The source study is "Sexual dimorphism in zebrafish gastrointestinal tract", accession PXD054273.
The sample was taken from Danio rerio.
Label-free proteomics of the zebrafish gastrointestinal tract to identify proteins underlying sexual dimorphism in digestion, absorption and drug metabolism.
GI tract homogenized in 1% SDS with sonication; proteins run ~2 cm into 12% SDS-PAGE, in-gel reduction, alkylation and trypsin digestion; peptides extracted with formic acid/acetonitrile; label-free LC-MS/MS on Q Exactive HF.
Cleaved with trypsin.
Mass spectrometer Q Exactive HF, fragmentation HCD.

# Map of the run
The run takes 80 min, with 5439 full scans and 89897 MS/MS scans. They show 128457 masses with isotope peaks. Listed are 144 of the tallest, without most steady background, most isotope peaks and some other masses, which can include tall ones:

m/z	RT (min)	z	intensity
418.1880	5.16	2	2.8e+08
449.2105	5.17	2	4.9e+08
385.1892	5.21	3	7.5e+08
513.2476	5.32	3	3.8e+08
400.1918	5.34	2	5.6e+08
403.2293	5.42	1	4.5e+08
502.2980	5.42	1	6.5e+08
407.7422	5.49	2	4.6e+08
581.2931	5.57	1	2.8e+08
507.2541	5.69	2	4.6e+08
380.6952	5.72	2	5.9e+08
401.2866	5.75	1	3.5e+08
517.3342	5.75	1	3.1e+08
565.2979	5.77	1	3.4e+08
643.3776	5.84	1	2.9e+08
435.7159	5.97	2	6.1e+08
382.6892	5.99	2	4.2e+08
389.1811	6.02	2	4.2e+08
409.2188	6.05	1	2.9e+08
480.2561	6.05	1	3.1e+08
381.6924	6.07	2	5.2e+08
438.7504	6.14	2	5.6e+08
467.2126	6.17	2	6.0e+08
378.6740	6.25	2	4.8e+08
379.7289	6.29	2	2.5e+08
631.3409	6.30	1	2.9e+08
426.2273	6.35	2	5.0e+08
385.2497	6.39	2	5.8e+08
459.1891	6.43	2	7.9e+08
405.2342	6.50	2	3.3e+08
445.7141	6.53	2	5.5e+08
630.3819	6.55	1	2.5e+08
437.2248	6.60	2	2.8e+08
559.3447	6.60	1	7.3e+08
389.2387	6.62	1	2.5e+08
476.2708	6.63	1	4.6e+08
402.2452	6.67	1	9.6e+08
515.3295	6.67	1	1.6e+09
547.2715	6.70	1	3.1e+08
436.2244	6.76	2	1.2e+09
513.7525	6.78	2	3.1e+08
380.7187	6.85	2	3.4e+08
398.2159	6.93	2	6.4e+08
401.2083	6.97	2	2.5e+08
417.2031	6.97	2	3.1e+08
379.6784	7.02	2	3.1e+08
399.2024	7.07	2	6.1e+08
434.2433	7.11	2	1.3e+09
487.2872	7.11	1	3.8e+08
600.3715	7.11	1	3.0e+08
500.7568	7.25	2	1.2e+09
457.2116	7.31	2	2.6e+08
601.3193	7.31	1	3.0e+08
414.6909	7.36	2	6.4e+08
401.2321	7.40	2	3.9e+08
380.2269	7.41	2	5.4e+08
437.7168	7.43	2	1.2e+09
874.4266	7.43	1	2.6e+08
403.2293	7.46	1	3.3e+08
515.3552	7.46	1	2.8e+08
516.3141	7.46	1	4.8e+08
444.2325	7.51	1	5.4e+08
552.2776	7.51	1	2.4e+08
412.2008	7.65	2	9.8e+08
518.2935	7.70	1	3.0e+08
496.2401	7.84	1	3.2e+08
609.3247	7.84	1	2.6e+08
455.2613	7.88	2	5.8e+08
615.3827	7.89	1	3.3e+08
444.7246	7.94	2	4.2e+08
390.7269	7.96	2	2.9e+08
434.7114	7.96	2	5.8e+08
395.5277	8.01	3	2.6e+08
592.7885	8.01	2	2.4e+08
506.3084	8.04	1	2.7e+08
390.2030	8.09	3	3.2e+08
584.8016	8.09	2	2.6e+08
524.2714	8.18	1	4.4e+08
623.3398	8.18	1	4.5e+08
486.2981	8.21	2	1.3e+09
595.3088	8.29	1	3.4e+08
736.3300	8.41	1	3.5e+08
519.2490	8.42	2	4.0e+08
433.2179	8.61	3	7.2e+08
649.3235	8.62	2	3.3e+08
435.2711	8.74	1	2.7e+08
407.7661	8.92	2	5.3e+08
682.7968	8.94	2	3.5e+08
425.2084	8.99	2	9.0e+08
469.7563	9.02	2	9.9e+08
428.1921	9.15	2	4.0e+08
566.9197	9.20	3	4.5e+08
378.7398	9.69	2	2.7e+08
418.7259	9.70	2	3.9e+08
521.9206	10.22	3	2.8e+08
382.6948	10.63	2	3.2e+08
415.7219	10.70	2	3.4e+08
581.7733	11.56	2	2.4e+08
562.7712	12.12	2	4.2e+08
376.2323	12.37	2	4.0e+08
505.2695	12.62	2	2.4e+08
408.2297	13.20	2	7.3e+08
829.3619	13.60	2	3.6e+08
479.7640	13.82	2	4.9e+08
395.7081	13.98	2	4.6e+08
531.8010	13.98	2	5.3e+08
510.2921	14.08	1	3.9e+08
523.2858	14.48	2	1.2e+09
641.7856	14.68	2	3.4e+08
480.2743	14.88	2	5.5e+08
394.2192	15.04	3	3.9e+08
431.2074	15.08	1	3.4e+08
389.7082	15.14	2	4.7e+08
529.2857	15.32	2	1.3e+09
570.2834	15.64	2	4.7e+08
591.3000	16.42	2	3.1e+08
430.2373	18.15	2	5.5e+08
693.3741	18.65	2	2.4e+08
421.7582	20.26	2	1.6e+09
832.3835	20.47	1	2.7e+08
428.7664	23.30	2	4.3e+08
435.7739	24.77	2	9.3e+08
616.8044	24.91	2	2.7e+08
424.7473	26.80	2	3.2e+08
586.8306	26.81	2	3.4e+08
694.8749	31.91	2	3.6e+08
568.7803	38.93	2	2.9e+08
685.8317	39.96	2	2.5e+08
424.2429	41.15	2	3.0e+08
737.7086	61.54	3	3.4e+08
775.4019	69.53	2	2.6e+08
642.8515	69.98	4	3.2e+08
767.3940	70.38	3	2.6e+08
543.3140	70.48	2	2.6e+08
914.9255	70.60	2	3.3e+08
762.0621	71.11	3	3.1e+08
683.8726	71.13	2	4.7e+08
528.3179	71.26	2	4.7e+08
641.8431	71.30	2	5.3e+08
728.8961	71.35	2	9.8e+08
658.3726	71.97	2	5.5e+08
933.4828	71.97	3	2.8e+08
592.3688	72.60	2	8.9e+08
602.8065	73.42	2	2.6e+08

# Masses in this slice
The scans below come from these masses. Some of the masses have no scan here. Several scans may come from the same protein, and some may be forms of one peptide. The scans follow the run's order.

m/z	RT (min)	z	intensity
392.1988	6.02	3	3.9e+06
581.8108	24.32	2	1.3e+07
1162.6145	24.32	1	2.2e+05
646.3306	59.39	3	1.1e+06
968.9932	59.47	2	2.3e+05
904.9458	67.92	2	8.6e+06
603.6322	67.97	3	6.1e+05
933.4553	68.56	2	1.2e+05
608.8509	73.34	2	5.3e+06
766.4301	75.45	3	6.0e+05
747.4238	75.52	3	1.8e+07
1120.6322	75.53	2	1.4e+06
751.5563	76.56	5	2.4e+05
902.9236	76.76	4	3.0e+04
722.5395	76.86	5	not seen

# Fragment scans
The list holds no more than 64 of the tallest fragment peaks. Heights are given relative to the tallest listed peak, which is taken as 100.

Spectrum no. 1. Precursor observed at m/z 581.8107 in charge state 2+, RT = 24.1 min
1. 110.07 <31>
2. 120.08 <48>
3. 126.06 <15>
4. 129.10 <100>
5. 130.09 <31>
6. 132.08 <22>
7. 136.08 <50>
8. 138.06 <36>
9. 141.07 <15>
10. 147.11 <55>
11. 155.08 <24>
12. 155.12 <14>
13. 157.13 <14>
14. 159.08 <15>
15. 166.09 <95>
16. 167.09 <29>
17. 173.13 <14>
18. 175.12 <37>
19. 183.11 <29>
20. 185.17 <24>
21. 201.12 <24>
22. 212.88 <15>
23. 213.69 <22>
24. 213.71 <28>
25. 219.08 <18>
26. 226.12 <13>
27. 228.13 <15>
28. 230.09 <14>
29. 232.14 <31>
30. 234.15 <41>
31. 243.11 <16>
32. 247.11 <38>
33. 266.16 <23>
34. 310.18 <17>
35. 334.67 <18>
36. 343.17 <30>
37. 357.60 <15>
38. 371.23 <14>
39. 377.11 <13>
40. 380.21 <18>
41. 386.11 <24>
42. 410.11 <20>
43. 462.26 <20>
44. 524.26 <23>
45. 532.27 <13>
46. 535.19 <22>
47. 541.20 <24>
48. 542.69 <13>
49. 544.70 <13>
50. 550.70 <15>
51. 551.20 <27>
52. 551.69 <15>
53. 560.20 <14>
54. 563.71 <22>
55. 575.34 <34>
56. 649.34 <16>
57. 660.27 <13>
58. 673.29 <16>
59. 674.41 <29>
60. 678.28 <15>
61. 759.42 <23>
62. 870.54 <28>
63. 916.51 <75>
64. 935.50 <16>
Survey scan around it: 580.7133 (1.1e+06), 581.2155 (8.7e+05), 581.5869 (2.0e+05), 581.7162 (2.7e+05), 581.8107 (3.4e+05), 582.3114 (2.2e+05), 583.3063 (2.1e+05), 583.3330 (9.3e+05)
Top candidate: VM[+15.9949]NQVLDISK 0.99
From: Dipeptidase (dpep1, F1QFU9)
Annotated peaks:
| m/z | ion |
|---|---|
| 129.10 | y1-H2O |
| 916.51 | y8 |
| 147.11 | y1 |
| 234.15 | y2 |
| 247.11 | b2 |
| 575.34 | y5 |
| 130.09 | y1-NH3 |
| 674.41 | y6 |
| 183.11 | b2-CH4SO |
| 462.26 | y4 |
| 532.27 | y9^2 |

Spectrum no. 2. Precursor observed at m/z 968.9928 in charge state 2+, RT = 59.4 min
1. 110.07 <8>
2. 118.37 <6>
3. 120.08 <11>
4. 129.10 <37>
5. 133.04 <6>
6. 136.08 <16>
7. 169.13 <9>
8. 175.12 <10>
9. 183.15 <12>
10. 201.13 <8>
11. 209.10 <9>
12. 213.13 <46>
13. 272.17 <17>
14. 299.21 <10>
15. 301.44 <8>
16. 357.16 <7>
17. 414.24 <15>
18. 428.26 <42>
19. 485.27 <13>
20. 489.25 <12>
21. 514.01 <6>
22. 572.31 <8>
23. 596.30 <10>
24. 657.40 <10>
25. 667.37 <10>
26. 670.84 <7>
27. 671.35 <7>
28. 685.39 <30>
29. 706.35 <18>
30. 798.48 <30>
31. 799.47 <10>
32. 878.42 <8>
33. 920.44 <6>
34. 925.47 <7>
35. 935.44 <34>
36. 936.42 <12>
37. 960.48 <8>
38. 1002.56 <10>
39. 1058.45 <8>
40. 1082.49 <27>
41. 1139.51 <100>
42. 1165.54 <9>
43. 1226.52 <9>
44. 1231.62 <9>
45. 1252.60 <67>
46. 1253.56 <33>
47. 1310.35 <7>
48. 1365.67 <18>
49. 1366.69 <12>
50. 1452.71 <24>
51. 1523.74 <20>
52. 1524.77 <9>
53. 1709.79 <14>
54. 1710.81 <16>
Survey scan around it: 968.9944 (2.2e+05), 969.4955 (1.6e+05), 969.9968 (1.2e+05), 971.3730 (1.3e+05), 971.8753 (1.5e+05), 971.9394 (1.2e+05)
Top candidate: KVADASIIGFGGDYDGVPR 0.99
From: Dipeptidase (dpep1, F1QFU9)
Annotated peaks:
| m/z | ion |
|---|---|
| 1139.51 | y11 |
| 1252.60 | y12 |
| 428.26 | y4 |
| 935.44 | y9 |
| 685.39 | b7 |
| 798.48 | b8 |
| 1082.49 | y10 |
| 1452.71 | y14 |
| 1523.74 | y15 |
| 1365.67 | y13 |
| 706.35 | y6 |
| 272.17 | y2 |
| 136.08 | imm. Y |
| 414.24 | b4 |
| 1709.79 | y17 |
| 485.27 | b5 |
| 120.08 | imm. F |
| 175.12 | y1 |
| 299.21 | b3 |
| 657.40 | a7 |
| 667.37 | b7-H2O |
| 1002.56 | b10 |
| 1231.62 | b13 |
| 572.31 | b6 |
| 201.13 | int SI |
| 960.48 | parent-NH3^2 |

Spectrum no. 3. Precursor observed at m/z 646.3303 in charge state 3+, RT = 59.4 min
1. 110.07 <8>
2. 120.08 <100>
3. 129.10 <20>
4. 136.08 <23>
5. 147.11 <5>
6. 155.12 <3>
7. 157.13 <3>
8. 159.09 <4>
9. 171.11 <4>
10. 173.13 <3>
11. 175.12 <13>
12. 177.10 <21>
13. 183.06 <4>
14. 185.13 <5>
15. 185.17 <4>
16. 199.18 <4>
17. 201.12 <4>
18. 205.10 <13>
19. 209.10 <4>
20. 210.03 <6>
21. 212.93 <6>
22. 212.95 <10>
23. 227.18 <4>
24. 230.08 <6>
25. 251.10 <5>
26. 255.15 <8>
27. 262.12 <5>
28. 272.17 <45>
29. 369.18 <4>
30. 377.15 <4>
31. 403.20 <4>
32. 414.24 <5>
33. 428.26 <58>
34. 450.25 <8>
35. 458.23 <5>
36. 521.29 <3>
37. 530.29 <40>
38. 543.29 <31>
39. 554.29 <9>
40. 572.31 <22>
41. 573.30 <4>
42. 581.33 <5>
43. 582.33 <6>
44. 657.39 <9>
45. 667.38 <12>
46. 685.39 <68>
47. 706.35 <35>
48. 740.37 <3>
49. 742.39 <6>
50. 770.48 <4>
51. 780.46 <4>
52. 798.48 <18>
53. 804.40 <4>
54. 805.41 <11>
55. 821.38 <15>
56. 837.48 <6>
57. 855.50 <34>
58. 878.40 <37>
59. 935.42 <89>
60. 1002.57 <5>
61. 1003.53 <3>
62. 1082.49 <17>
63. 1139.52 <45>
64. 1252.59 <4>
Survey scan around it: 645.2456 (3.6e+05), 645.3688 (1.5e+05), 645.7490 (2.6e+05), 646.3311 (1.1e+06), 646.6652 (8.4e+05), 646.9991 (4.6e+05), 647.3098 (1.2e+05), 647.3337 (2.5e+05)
The same neutral mass as scan 2, at another charge and at about the same time. Shared peaks include that scan's y1, y2, y4, y6, y9, y10, y11 and y12.
Top candidate: KVADASIIGFGGDYDGVPR 0.99
From: Dipeptidase (dpep1, F1QFU9)
Annotated peaks:
| m/z | ion |
|---|---|
| 120.08 | imm. F |
| 935.42 | y9 |
| 685.39 | b7 |
| 428.26 | y4 |
| 272.17 | y2 |
| 1139.52 | y11 |
| 878.40 | y8 |
| 706.35 | y6 |
| 855.50 | b9 |
| 543.29 | y5 |
| 136.08 | imm. Y |
| 572.31 | b6 |
| 177.10 | int GF-CO |
| 798.48 | b8 |
| 1082.49 | y10 |
| 821.38 | y7 |
| 205.10 | int GF |
| 175.12 | y1 |
| 667.38 | b7-H2O |
| 657.39 | a7 |
| 554.29 | b6-H2O |
| 255.15 | y2-NH3 |
| 837.48 | b9-H2O |
| 230.08 | int GGD |
| 262.12 | int GFG |
| 414.24 | b4 |
| 1002.57 | b10 |
| 780.46 | b8-H2O |
| 770.48 | a8 |
| 171.11 | int VA |
| 227.18 | int II |
| 199.18 | int II-CO |
| 1252.59 | y12 |
| 201.12 | int SI |
| 521.29 | b11-H2O^2 |
| 173.13 | int SI-CO |

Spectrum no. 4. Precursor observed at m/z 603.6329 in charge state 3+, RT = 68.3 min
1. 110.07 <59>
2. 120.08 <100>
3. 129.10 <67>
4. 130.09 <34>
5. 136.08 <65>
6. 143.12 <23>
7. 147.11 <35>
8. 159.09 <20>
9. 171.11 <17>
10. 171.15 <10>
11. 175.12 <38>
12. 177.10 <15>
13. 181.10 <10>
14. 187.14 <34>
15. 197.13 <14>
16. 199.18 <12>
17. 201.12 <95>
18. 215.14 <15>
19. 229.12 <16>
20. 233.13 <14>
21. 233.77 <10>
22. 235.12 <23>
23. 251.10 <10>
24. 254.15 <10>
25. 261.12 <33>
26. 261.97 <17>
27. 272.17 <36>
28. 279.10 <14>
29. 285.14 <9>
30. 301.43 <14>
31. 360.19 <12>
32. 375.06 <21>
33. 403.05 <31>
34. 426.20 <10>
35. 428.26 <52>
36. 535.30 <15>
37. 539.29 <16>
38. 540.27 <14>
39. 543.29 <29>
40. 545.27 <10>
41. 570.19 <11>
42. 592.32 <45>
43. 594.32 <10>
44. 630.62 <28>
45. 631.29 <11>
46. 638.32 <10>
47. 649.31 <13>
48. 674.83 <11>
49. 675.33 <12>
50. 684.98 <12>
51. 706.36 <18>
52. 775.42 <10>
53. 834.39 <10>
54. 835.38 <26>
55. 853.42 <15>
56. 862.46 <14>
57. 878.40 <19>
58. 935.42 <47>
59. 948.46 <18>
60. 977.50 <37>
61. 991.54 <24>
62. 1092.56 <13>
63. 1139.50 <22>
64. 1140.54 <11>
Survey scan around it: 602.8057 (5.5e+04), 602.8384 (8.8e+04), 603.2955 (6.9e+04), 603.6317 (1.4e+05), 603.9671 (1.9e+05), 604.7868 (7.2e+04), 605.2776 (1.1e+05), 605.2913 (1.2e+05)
Compared with scan 3, the neutral mass is about 128.09 Da lighter. The peaks in common include that scan's y1, y2, y4, y5, y6, y8, y9 and y11.
Top candidate: VADASIIGFGGDYDGVPR 0.99
From: Dipeptidase (dpep1, F1QFU9)
Annotated peaks:
| m/z | ion |
|---|---|
| 120.08 | imm. F |
| 136.08 | imm. Y |
| 428.26 | y4 |
| 935.42 | y9 |
| 175.12 | y1 |
| 272.17 | y2 |
| 543.29 | y5 |
| 143.12 | a2 |
| 1139.50 | y11 |
| 878.40 | y8 |
| 706.36 | y6 |
| 171.11 | b2 |
| 539.29 | b6-H2O |
| 675.33 | y13-NH3^2 M+1 |
| 674.83 | y13-NH3^2 |
| 426.20 | b5-H2O |
| 254.15 | int GVP |

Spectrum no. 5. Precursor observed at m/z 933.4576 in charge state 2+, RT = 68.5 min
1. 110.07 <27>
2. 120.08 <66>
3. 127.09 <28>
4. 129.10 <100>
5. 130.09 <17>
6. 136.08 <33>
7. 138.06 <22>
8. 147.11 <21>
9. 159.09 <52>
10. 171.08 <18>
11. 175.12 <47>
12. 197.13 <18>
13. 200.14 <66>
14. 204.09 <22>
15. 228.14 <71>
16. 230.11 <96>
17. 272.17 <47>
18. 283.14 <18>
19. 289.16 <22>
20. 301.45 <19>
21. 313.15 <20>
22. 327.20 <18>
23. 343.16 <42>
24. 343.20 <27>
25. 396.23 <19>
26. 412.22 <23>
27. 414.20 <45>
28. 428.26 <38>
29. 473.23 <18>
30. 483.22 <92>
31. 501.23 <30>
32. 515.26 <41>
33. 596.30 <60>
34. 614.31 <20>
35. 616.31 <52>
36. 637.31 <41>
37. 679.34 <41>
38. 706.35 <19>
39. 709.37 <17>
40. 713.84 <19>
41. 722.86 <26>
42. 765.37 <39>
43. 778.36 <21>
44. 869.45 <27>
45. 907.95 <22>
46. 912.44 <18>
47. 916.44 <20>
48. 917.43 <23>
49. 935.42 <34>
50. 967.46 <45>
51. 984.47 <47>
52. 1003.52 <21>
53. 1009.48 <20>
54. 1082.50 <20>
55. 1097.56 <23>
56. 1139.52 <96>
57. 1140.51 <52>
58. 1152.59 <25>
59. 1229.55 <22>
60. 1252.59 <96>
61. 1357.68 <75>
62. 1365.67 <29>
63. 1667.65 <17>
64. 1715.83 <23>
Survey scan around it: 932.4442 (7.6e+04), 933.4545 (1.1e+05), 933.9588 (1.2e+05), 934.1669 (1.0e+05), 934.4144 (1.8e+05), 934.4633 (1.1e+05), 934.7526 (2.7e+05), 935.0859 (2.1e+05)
Against scan 4, the neutral mass is about 57.02 Da heavier. The peaks in common include scan 4's y1, y2, y4, y6, y9 and y11. Moved by the same mass: that scan's b2 to 228.14.
Top candidate: [+57.0215]-VADASIIGFGGDYDGVPR 0.70
From: Dipeptidase (dpep1, F1QFU9), if the peptide is right
Annotated peaks:
| m/z | ion |
|---|---|
| 129.10 | a1 |
| 1252.59 | y12 |
| 1139.52 | y11 |
| 483.22 | b5-H2O |
| 228.14 | b2 |
| 200.14 | a2 |
| 120.08 | imm. F |
| 596.30 | b6-H2O |
| 272.17 | y2 |
| 175.12 | y1 |
| 414.20 | b4 |
| 343.16 | b3 |
| 428.26 | y4 |
| 935.42 | y9 |
| 136.08 | imm. Y |
| 501.23 | b5 |
| 1365.67 | y13 |
| 1082.50 | y10 |
| 614.31 | b6 |
| 706.35 | y6 |
| 197.13 | int VP |

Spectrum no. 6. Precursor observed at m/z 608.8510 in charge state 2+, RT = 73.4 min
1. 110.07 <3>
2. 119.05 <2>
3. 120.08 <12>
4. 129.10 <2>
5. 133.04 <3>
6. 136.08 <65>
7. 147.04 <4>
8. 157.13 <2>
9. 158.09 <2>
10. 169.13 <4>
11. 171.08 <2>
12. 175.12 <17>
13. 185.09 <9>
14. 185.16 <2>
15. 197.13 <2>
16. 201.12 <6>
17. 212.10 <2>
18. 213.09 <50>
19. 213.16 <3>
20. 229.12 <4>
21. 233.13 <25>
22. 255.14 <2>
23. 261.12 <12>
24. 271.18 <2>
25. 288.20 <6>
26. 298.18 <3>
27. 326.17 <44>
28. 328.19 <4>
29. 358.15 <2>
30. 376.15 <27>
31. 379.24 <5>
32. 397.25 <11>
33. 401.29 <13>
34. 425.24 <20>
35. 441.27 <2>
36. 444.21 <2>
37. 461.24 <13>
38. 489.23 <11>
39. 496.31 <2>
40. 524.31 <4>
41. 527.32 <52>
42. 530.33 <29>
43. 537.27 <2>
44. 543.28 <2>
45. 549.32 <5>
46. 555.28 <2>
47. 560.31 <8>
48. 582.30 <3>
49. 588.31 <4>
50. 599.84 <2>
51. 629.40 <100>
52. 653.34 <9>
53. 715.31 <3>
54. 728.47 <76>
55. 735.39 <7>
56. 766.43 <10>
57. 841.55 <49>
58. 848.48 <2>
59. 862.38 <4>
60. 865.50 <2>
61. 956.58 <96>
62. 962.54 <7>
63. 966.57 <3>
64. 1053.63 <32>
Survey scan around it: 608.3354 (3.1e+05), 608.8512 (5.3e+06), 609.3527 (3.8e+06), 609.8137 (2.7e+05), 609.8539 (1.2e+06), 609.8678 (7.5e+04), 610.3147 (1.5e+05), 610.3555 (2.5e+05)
Top candidate: YPDLVVELLR 0.99
From: Dipeptidase (dpep1, F1QFU9)
Annotated peaks:
| m/z | ion |
|---|---|
| 629.40 | y5 |
| 956.58 | y8 |
| 728.47 | y6 |
| 136.08 | imm. Y |
| 527.32 | y9^2 |
| 213.09 | int PD |
| 841.55 | y7 |
| 326.17 | int PDL |
| 1053.63 | y9 |
| 530.33 | y4 |
| 376.15 | b3 |
| 233.13 | a2 |
| 425.24 | int PDLV |
| 175.12 | y1 |
| 401.29 | y3 |
| 461.24 | a4 |
| 261.12 | b2 |
| 489.23 | b4 |
| 185.09 | int PD-CO |
| 560.31 | a5 |
| 288.20 | y2 |
| 201.12 | int DL-CO |
| 229.12 | int DL |
| 588.31 | b5 |
| 328.19 | int DLV |
| 524.31 | int PDLVV |
| 213.16 | int LV |
| 185.16 | int LV-CO |
| 599.84 | parent-H2O^2 |
| 158.09 | y1-NH3 |
| 271.18 | y2-NH3 |
| 441.27 | int LVVE |

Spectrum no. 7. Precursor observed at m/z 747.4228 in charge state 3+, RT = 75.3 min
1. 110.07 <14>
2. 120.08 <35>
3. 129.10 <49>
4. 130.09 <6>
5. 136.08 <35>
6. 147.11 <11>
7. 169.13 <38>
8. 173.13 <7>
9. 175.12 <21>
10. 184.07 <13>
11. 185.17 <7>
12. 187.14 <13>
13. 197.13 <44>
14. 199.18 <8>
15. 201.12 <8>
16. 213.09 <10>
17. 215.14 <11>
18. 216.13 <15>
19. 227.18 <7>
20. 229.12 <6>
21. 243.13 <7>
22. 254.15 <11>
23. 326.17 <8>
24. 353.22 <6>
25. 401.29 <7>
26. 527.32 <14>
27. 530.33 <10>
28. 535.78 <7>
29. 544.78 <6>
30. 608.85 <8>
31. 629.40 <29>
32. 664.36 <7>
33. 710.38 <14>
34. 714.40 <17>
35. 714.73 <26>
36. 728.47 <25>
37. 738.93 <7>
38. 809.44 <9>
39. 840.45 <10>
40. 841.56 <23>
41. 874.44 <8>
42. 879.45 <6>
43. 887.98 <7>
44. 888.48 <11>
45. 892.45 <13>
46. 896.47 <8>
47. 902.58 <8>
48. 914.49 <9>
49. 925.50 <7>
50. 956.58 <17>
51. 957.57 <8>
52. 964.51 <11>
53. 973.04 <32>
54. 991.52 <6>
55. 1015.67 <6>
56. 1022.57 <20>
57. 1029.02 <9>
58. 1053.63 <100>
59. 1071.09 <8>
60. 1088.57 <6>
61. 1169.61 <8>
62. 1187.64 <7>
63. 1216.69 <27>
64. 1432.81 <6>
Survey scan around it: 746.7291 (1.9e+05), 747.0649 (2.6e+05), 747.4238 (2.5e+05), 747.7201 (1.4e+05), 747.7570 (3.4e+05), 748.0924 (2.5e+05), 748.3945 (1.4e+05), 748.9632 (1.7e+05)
Compared with scan 6, this peptide measures about 1023.56 Da heavier. Shared peaks include scan 6's y3, y4, y5, y6, y7, y8, y9 and y9^2.
Top candidate: VPVGLEDVSKYPDLVVELLR 0.99
From: Dipeptidase (dpep1, F1QFU9)
Annotated peaks:
| m/z | ion |
|---|---|
| 1053.63 | y9 |
| 197.13 | b2 |
| 169.13 | a2 |
| 136.08 | imm. Y |
| 973.04 | y17^2 |
| 629.40 | y5 |
| 1216.69 | y10 |
| 714.73 | y19^3 M+1 |
| 728.47 | y6 |
| 841.56 | y7 |
| 175.12 | y1 |
| 1022.57 | y18^2 |
| 956.58 | y8 |
| 714.40 | y19^3 |
| 216.13 | int SK |
| 710.38 | b7 |
| 527.32 | y9^2 |
| 215.14 | int LE-CO |
| 254.15 | int PVG |
| 888.48 | y15^2 M+1 |
| 964.51 | y17-NH3^2 |
| 213.09 | int PD |
| 530.33 | y4 |
| 809.44 | b8 |
| 1071.09 | y19^2 |
| 199.18 | int LL-CO |
| 608.85 | y10^2 |
| 896.47 | b9 |
| 1169.61 | b11-H2O |
| 326.17 | int PDL |
| 201.12 | int DL-CO |
| 243.13 | int LE |
| 401.29 | y3 |
| 227.18 | int LL |
| 887.98 | y15^2 |
| 1187.64 | b11 |
| 229.12 | int DL |
| 353.22 | b4 |

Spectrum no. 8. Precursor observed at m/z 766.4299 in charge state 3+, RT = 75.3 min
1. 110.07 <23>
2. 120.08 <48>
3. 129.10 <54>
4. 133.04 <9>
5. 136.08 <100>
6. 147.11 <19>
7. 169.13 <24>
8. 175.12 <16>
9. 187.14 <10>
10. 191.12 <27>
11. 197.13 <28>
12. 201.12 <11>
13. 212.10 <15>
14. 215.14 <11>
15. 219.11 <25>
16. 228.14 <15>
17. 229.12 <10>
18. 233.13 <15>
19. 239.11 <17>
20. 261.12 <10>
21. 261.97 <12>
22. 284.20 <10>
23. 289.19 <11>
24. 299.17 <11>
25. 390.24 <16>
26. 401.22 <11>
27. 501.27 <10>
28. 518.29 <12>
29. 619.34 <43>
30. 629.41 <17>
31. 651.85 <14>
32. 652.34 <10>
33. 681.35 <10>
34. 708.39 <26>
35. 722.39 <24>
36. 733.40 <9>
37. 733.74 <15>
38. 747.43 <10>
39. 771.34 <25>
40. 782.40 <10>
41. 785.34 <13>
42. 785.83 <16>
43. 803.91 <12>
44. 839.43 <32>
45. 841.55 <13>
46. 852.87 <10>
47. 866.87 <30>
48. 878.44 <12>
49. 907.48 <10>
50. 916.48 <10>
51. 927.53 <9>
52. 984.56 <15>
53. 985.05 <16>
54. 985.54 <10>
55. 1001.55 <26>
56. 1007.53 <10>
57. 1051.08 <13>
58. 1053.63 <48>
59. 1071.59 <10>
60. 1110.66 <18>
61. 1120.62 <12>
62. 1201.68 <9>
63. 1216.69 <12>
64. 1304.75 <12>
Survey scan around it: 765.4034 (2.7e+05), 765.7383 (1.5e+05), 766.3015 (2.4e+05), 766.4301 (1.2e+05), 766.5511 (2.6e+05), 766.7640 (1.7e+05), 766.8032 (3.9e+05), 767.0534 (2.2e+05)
Top candidate: VPVGLEDVSK[+57.0215]YPDLVVELLR 0.15 / VPVGLED[+57.0215]VSKYPDLVVELLR 0.15 / VPVGLE[+57.0215]DVSKYPDLVVELLR 0.10
The peaks do not settle the modification site.
From: Dipeptidase (dpep1, F1QFU9), if the peptide is right
Annotated peaks for the first candidate:
| m/z | ion |
|---|---|
| 136.08 | imm. Y |
| 1053.63 | y9 |
| 197.13 | b2 |
| 1001.55 | y17^2 |
| 169.13 | a2 |
| 629.41 | y5 |
| 175.12 | y1 |
| 733.74 | y19^3 M+1 |
| 1051.08 | y18^2 |
| 841.55 | y7 |
| 1216.69 | y10 |
| 907.48 | y15-H2O^2 |
| 733.40 | y19^3 |

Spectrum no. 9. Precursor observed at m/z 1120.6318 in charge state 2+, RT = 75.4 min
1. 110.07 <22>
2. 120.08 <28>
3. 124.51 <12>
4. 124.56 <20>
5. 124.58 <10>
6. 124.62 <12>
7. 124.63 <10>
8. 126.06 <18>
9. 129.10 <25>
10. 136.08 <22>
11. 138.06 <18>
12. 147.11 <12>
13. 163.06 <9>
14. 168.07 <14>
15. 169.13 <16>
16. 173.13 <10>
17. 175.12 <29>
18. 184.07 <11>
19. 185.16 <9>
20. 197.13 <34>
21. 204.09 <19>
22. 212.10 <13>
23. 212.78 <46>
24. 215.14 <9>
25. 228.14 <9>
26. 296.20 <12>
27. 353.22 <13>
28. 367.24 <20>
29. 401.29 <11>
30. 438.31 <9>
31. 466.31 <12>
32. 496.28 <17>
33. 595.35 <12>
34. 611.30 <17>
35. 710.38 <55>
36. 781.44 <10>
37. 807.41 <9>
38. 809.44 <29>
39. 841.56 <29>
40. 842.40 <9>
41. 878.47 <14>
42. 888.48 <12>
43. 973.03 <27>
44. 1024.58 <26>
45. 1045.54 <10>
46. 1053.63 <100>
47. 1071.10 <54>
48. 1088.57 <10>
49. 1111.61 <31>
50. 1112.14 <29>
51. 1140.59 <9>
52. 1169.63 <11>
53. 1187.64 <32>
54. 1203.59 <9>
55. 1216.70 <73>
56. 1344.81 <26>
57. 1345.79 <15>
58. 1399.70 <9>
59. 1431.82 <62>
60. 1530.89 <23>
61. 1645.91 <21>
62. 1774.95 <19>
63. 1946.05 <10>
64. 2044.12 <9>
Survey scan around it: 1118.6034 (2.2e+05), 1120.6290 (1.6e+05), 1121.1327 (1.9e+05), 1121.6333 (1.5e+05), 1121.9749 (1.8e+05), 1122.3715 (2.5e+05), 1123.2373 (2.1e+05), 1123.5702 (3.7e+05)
The same neutral mass as scan 7, in a different charge state and at about the same time. Recurring here: that scan's b11, y1, y3, y7, y9, y10, y17^2 and y19^2.
Top candidate: VPVGLEDVSKYPDLVVELLR 0.99
From: Dipeptidase (dpep1, F1QFU9)
Annotated peaks:
| m/z | ion |
|---|---|
| 1053.63 | y9 |
| 1216.70 | y10 |
| 1431.82 | y12 |
| 710.38 | b7 |
| 1071.10 | y19^2 |
| 197.13 | b2 |
| 1187.64 | b11 |
| 1111.61 | parent-H2O^2 |
| 809.44 | b8 |
| 175.12 | y1 |
| 1112.14 | parent-NH3^2 |
| 841.56 | y7 |
| 973.03 | y17^2 |
| 1344.81 | y11 |
| 1024.58 | b10 |
| 1530.89 | y13 |
| 136.08 | imm. Y |
| 1645.91 | y14 |
| 367.24 | int PVGL |
| 1774.95 | y15 |
| 611.30 | int PVGLED |
| 496.28 | int PVGLE |
| 169.13 | a2 |
| 878.47 | b9-H2O |
| 353.22 | b4 |
| 466.31 | b5 |
| 595.35 | b6 |
| 296.20 | b3 |
| 1169.63 | b11-H2O |
| 401.29 | y3 |
| 781.44 | a8 |
| 438.31 | a5 |
| 2044.12 | y18 |
| 1399.70 | b13 |

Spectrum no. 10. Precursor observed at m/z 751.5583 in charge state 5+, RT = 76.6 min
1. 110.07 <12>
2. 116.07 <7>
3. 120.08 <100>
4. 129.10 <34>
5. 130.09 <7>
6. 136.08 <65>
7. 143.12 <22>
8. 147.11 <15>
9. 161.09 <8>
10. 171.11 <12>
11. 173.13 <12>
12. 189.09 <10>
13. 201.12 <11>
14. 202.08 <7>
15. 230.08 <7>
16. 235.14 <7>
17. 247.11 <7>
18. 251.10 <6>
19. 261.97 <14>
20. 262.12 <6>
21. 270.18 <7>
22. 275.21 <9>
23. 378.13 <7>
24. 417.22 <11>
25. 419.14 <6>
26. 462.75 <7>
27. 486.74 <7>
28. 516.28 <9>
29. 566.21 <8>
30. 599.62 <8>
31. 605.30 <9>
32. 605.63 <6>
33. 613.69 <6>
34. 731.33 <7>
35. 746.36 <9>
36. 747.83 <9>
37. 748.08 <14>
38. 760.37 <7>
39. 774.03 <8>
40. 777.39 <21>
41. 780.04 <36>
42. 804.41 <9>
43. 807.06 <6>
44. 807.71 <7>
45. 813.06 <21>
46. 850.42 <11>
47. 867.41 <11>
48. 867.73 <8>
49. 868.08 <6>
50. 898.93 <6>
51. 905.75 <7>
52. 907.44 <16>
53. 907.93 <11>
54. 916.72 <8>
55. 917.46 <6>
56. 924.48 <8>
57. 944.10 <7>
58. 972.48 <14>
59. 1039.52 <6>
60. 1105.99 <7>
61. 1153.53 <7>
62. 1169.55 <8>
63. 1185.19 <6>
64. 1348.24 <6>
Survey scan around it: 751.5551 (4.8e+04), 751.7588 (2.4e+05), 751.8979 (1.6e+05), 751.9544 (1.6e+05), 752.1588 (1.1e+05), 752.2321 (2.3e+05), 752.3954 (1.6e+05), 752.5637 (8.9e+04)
Top candidate: GIVM[+15.9949]VNFFNDYVTC[+57.0215]NEHATLSDVADHFDHIKK via the M+1 peak 0.98
From: Dipeptidase (dpep1, F1QFU9)
Annotated peaks:
| m/z | ion |
|---|---|
| 120.08 | imm. F |
| 136.08 | imm. Y |
| 780.04 | y20^3 |
| 129.10 | y1-H2O |
| 143.12 | a2 |
| 777.39 | b7 |
| 813.06 | y21^3 |
| 907.44 | b8-NH3 |
| 147.11 | y1 |
| 110.07 | imm. H |
| 171.11 | b2 |
| 173.13 | int VT-CO |
| 867.41 | y22^3 |
| 201.12 | int VT |
| 417.22 | b4 |
| 804.41 | y14-H2O^2 |
| 746.36 | y19^3 |
| 516.28 | b5 |
| 275.21 | y2 |
| 1169.55 | y20^2 |
| 924.48 | b8 |
| 270.18 | b3 |
| 230.08 | int ND |
| 247.11 | int VM[+15.9949] |
| 202.08 | int ND-CO |
| 1153.53 | b10 |
| 760.37 | b7-NH3 |
| 130.09 | y1-NH3 |
| 905.75 | y23^3 |
| 462.75 | y7^2 |
| 1105.99 | b19-H2O^2 |
| 917.46 | y16^2 |
| 262.12 | int NF |
| 1039.52 | y8 |

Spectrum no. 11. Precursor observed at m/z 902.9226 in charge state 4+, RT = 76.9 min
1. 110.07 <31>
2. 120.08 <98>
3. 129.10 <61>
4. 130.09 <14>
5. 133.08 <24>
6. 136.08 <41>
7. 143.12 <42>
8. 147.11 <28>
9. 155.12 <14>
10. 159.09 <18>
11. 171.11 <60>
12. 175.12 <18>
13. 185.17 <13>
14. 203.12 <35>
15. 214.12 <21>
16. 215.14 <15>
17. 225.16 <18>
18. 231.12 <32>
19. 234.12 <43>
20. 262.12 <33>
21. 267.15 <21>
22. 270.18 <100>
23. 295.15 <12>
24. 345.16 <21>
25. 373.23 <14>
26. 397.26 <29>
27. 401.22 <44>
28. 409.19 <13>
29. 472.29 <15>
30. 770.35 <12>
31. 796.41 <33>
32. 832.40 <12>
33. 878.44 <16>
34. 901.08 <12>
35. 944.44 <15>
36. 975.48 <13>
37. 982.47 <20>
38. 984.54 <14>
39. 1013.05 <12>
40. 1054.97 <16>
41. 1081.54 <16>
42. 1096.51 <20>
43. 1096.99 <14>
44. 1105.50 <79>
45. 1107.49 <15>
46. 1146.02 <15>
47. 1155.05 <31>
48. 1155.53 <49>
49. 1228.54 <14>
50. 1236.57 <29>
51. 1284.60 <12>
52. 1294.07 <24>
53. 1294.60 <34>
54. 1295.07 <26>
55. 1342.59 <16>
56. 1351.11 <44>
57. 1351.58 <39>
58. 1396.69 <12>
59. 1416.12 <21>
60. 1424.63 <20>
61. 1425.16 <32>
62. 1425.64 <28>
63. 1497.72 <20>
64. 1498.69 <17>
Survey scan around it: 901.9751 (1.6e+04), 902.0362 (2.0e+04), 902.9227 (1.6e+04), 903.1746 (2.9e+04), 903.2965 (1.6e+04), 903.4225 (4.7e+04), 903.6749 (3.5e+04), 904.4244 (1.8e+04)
Top candidate: GIVMVNFFNDYVTC[+57.0215]NEHATLSDVADHFDHIK 0.99
From: Dipeptidase (dpep1, F1QFU9)
Annotated peaks:
| m/z | ion |
|---|---|
| 270.18 | b3 |
| 120.08 | imm. F |
| 1105.50 | y19^2 |
| 129.10 | y1-H2O |
| 171.11 | b2 |
| 1351.11 | y23^2 |
| 401.22 | b4 |
| 234.12 | int NF-CO |
| 143.12 | a2 |
| 136.08 | imm. Y |
| 203.12 | int VM-CO |
| 796.41 | y6 |
| 262.12 | int NF |
| 231.12 | int VM |
| 1155.05 | y20^2 |
| 110.07 | imm. H |
| 1236.57 | y21^2 |
| 397.26 | y3 |
| 147.11 | y1 |
| 1294.07 | y22^2 |
| 214.12 | int VN |
| 267.15 | int FF-CO |
| 345.16 | int MVN |
| 1416.12 | y24-NH3^2 |
| 1424.63 | y24^2 |
| 1096.51 | y19-H2O^2 |
| 982.47 | y8 |
| 1497.72 | y13 |
| 1081.54 | y9 |
| 1054.97 | y18^2 |
| 1342.59 | y23-NH3^2 |
| 1146.02 | y20-H2O^2 |
| 215.14 | int TL |
| 373.23 | a4 |
| 130.09 | y1-NH3 |
| 1096.99 | y19-NH3^2 |
| 409.19 | int NFF |
| 770.35 | y20^3 |
| 901.08 | y23^3 |
| 1396.69 | y12 |
| 295.15 | int FF |

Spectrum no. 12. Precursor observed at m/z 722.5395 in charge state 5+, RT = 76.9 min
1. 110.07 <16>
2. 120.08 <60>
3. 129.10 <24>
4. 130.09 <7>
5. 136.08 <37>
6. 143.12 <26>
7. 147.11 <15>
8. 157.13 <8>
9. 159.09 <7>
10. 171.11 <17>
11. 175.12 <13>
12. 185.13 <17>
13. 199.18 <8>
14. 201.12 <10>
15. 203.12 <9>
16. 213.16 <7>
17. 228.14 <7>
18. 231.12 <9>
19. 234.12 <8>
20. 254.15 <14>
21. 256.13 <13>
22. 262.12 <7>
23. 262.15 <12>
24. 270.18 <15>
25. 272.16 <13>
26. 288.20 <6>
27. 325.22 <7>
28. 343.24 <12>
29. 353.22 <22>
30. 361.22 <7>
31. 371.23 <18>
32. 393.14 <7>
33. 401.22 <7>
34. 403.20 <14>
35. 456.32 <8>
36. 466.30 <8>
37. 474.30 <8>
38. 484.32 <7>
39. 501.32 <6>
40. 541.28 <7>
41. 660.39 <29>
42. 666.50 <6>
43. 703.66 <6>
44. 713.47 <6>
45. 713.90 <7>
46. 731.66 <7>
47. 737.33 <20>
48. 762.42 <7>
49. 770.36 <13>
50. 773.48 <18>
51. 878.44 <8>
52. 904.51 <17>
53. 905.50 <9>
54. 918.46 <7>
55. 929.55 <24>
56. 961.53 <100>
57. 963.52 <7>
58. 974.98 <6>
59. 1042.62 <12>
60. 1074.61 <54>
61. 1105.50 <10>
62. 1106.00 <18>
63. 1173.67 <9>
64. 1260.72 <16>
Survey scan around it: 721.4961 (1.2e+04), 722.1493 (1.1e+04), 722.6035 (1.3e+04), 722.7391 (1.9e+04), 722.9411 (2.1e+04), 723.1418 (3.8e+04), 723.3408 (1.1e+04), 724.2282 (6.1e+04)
Same neutral mass as scan 11, in a different charge state and at about the same time. The peaks in common include scan 11's b2, b3, b4, y1, y19^2 and y20^3.
Top candidate: GIVMVNFFNDYVTC[+57.0215]NEHATLSDVADHFDHIK 0.90
From: Dipeptidase (dpep1, F1QFU9)
Annotated peaks:
| m/z | ion |
|---|---|
| 120.08 | imm. F |
| 136.08 | imm. Y |
| 143.12 | a2 |
| 129.10 | y1-H2O |
| 737.33 | y19^3 |
| 1106.00 | y19^2 M+1 |
| 171.11 | b2 |
| 110.07 | imm. H |
| 270.18 | b3 |
| 147.11 | y1 |
| 770.36 | y20^3 |
| 1105.50 | y19^2 |
| 393.14 | int NDY |
| 130.09 | y1-NH3 |
| 401.22 | b4 |
| 541.28 | y9^2 |
| 703.66 | y18^3 |

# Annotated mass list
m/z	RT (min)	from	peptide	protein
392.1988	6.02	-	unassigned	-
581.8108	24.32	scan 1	VM[+15.9949]NQVLDISK	dpep1
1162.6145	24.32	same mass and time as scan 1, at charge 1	VM[+15.9949]NQVLDISK	dpep1
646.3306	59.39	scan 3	KVADASIIGFGGDYDGVPR	dpep1
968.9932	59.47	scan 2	KVADASIIGFGGDYDGVPR	dpep1
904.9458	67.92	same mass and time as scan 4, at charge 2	VADASIIGFGGDYDGVPR	dpep1
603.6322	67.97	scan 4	VADASIIGFGGDYDGVPR	dpep1
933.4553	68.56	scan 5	[+57.0215]-VADASIIGFGGDYDGVPR (uncertain)	dpep1, if the peptide is right
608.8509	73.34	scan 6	YPDLVVELLR	dpep1
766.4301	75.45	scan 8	VPVGLEDVSK[+57.0215]YPDLVVELLR (only a guess)	dpep1, if the peptide is right
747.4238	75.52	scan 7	VPVGLEDVSKYPDLVVELLR	dpep1
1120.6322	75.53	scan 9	VPVGLEDVSKYPDLVVELLR	dpep1
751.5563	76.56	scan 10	GIVM[+15.9949]VNFFNDYVTC[+57.0215]NEHATLSDVADHFDHIKK via the M+1 peak	dpep1
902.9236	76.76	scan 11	GIVMVNFFNDYVTC[+57.0215]NEHATLSDVADHFDHIK	dpep1
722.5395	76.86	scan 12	GIVMVNFFNDYVTC[+57.0215]NEHATLSDVADHFDHIK	dpep1

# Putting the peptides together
- Scans 1, 2, 3, 4, 6, 7, 9, 10, 11 and 12: 7 peptides of Dipeptidase (dpep1, F1QFU9). These scans cover residues 222-231 and 264-333 of its 414 residues. Scans 5 and 8 may belong here too.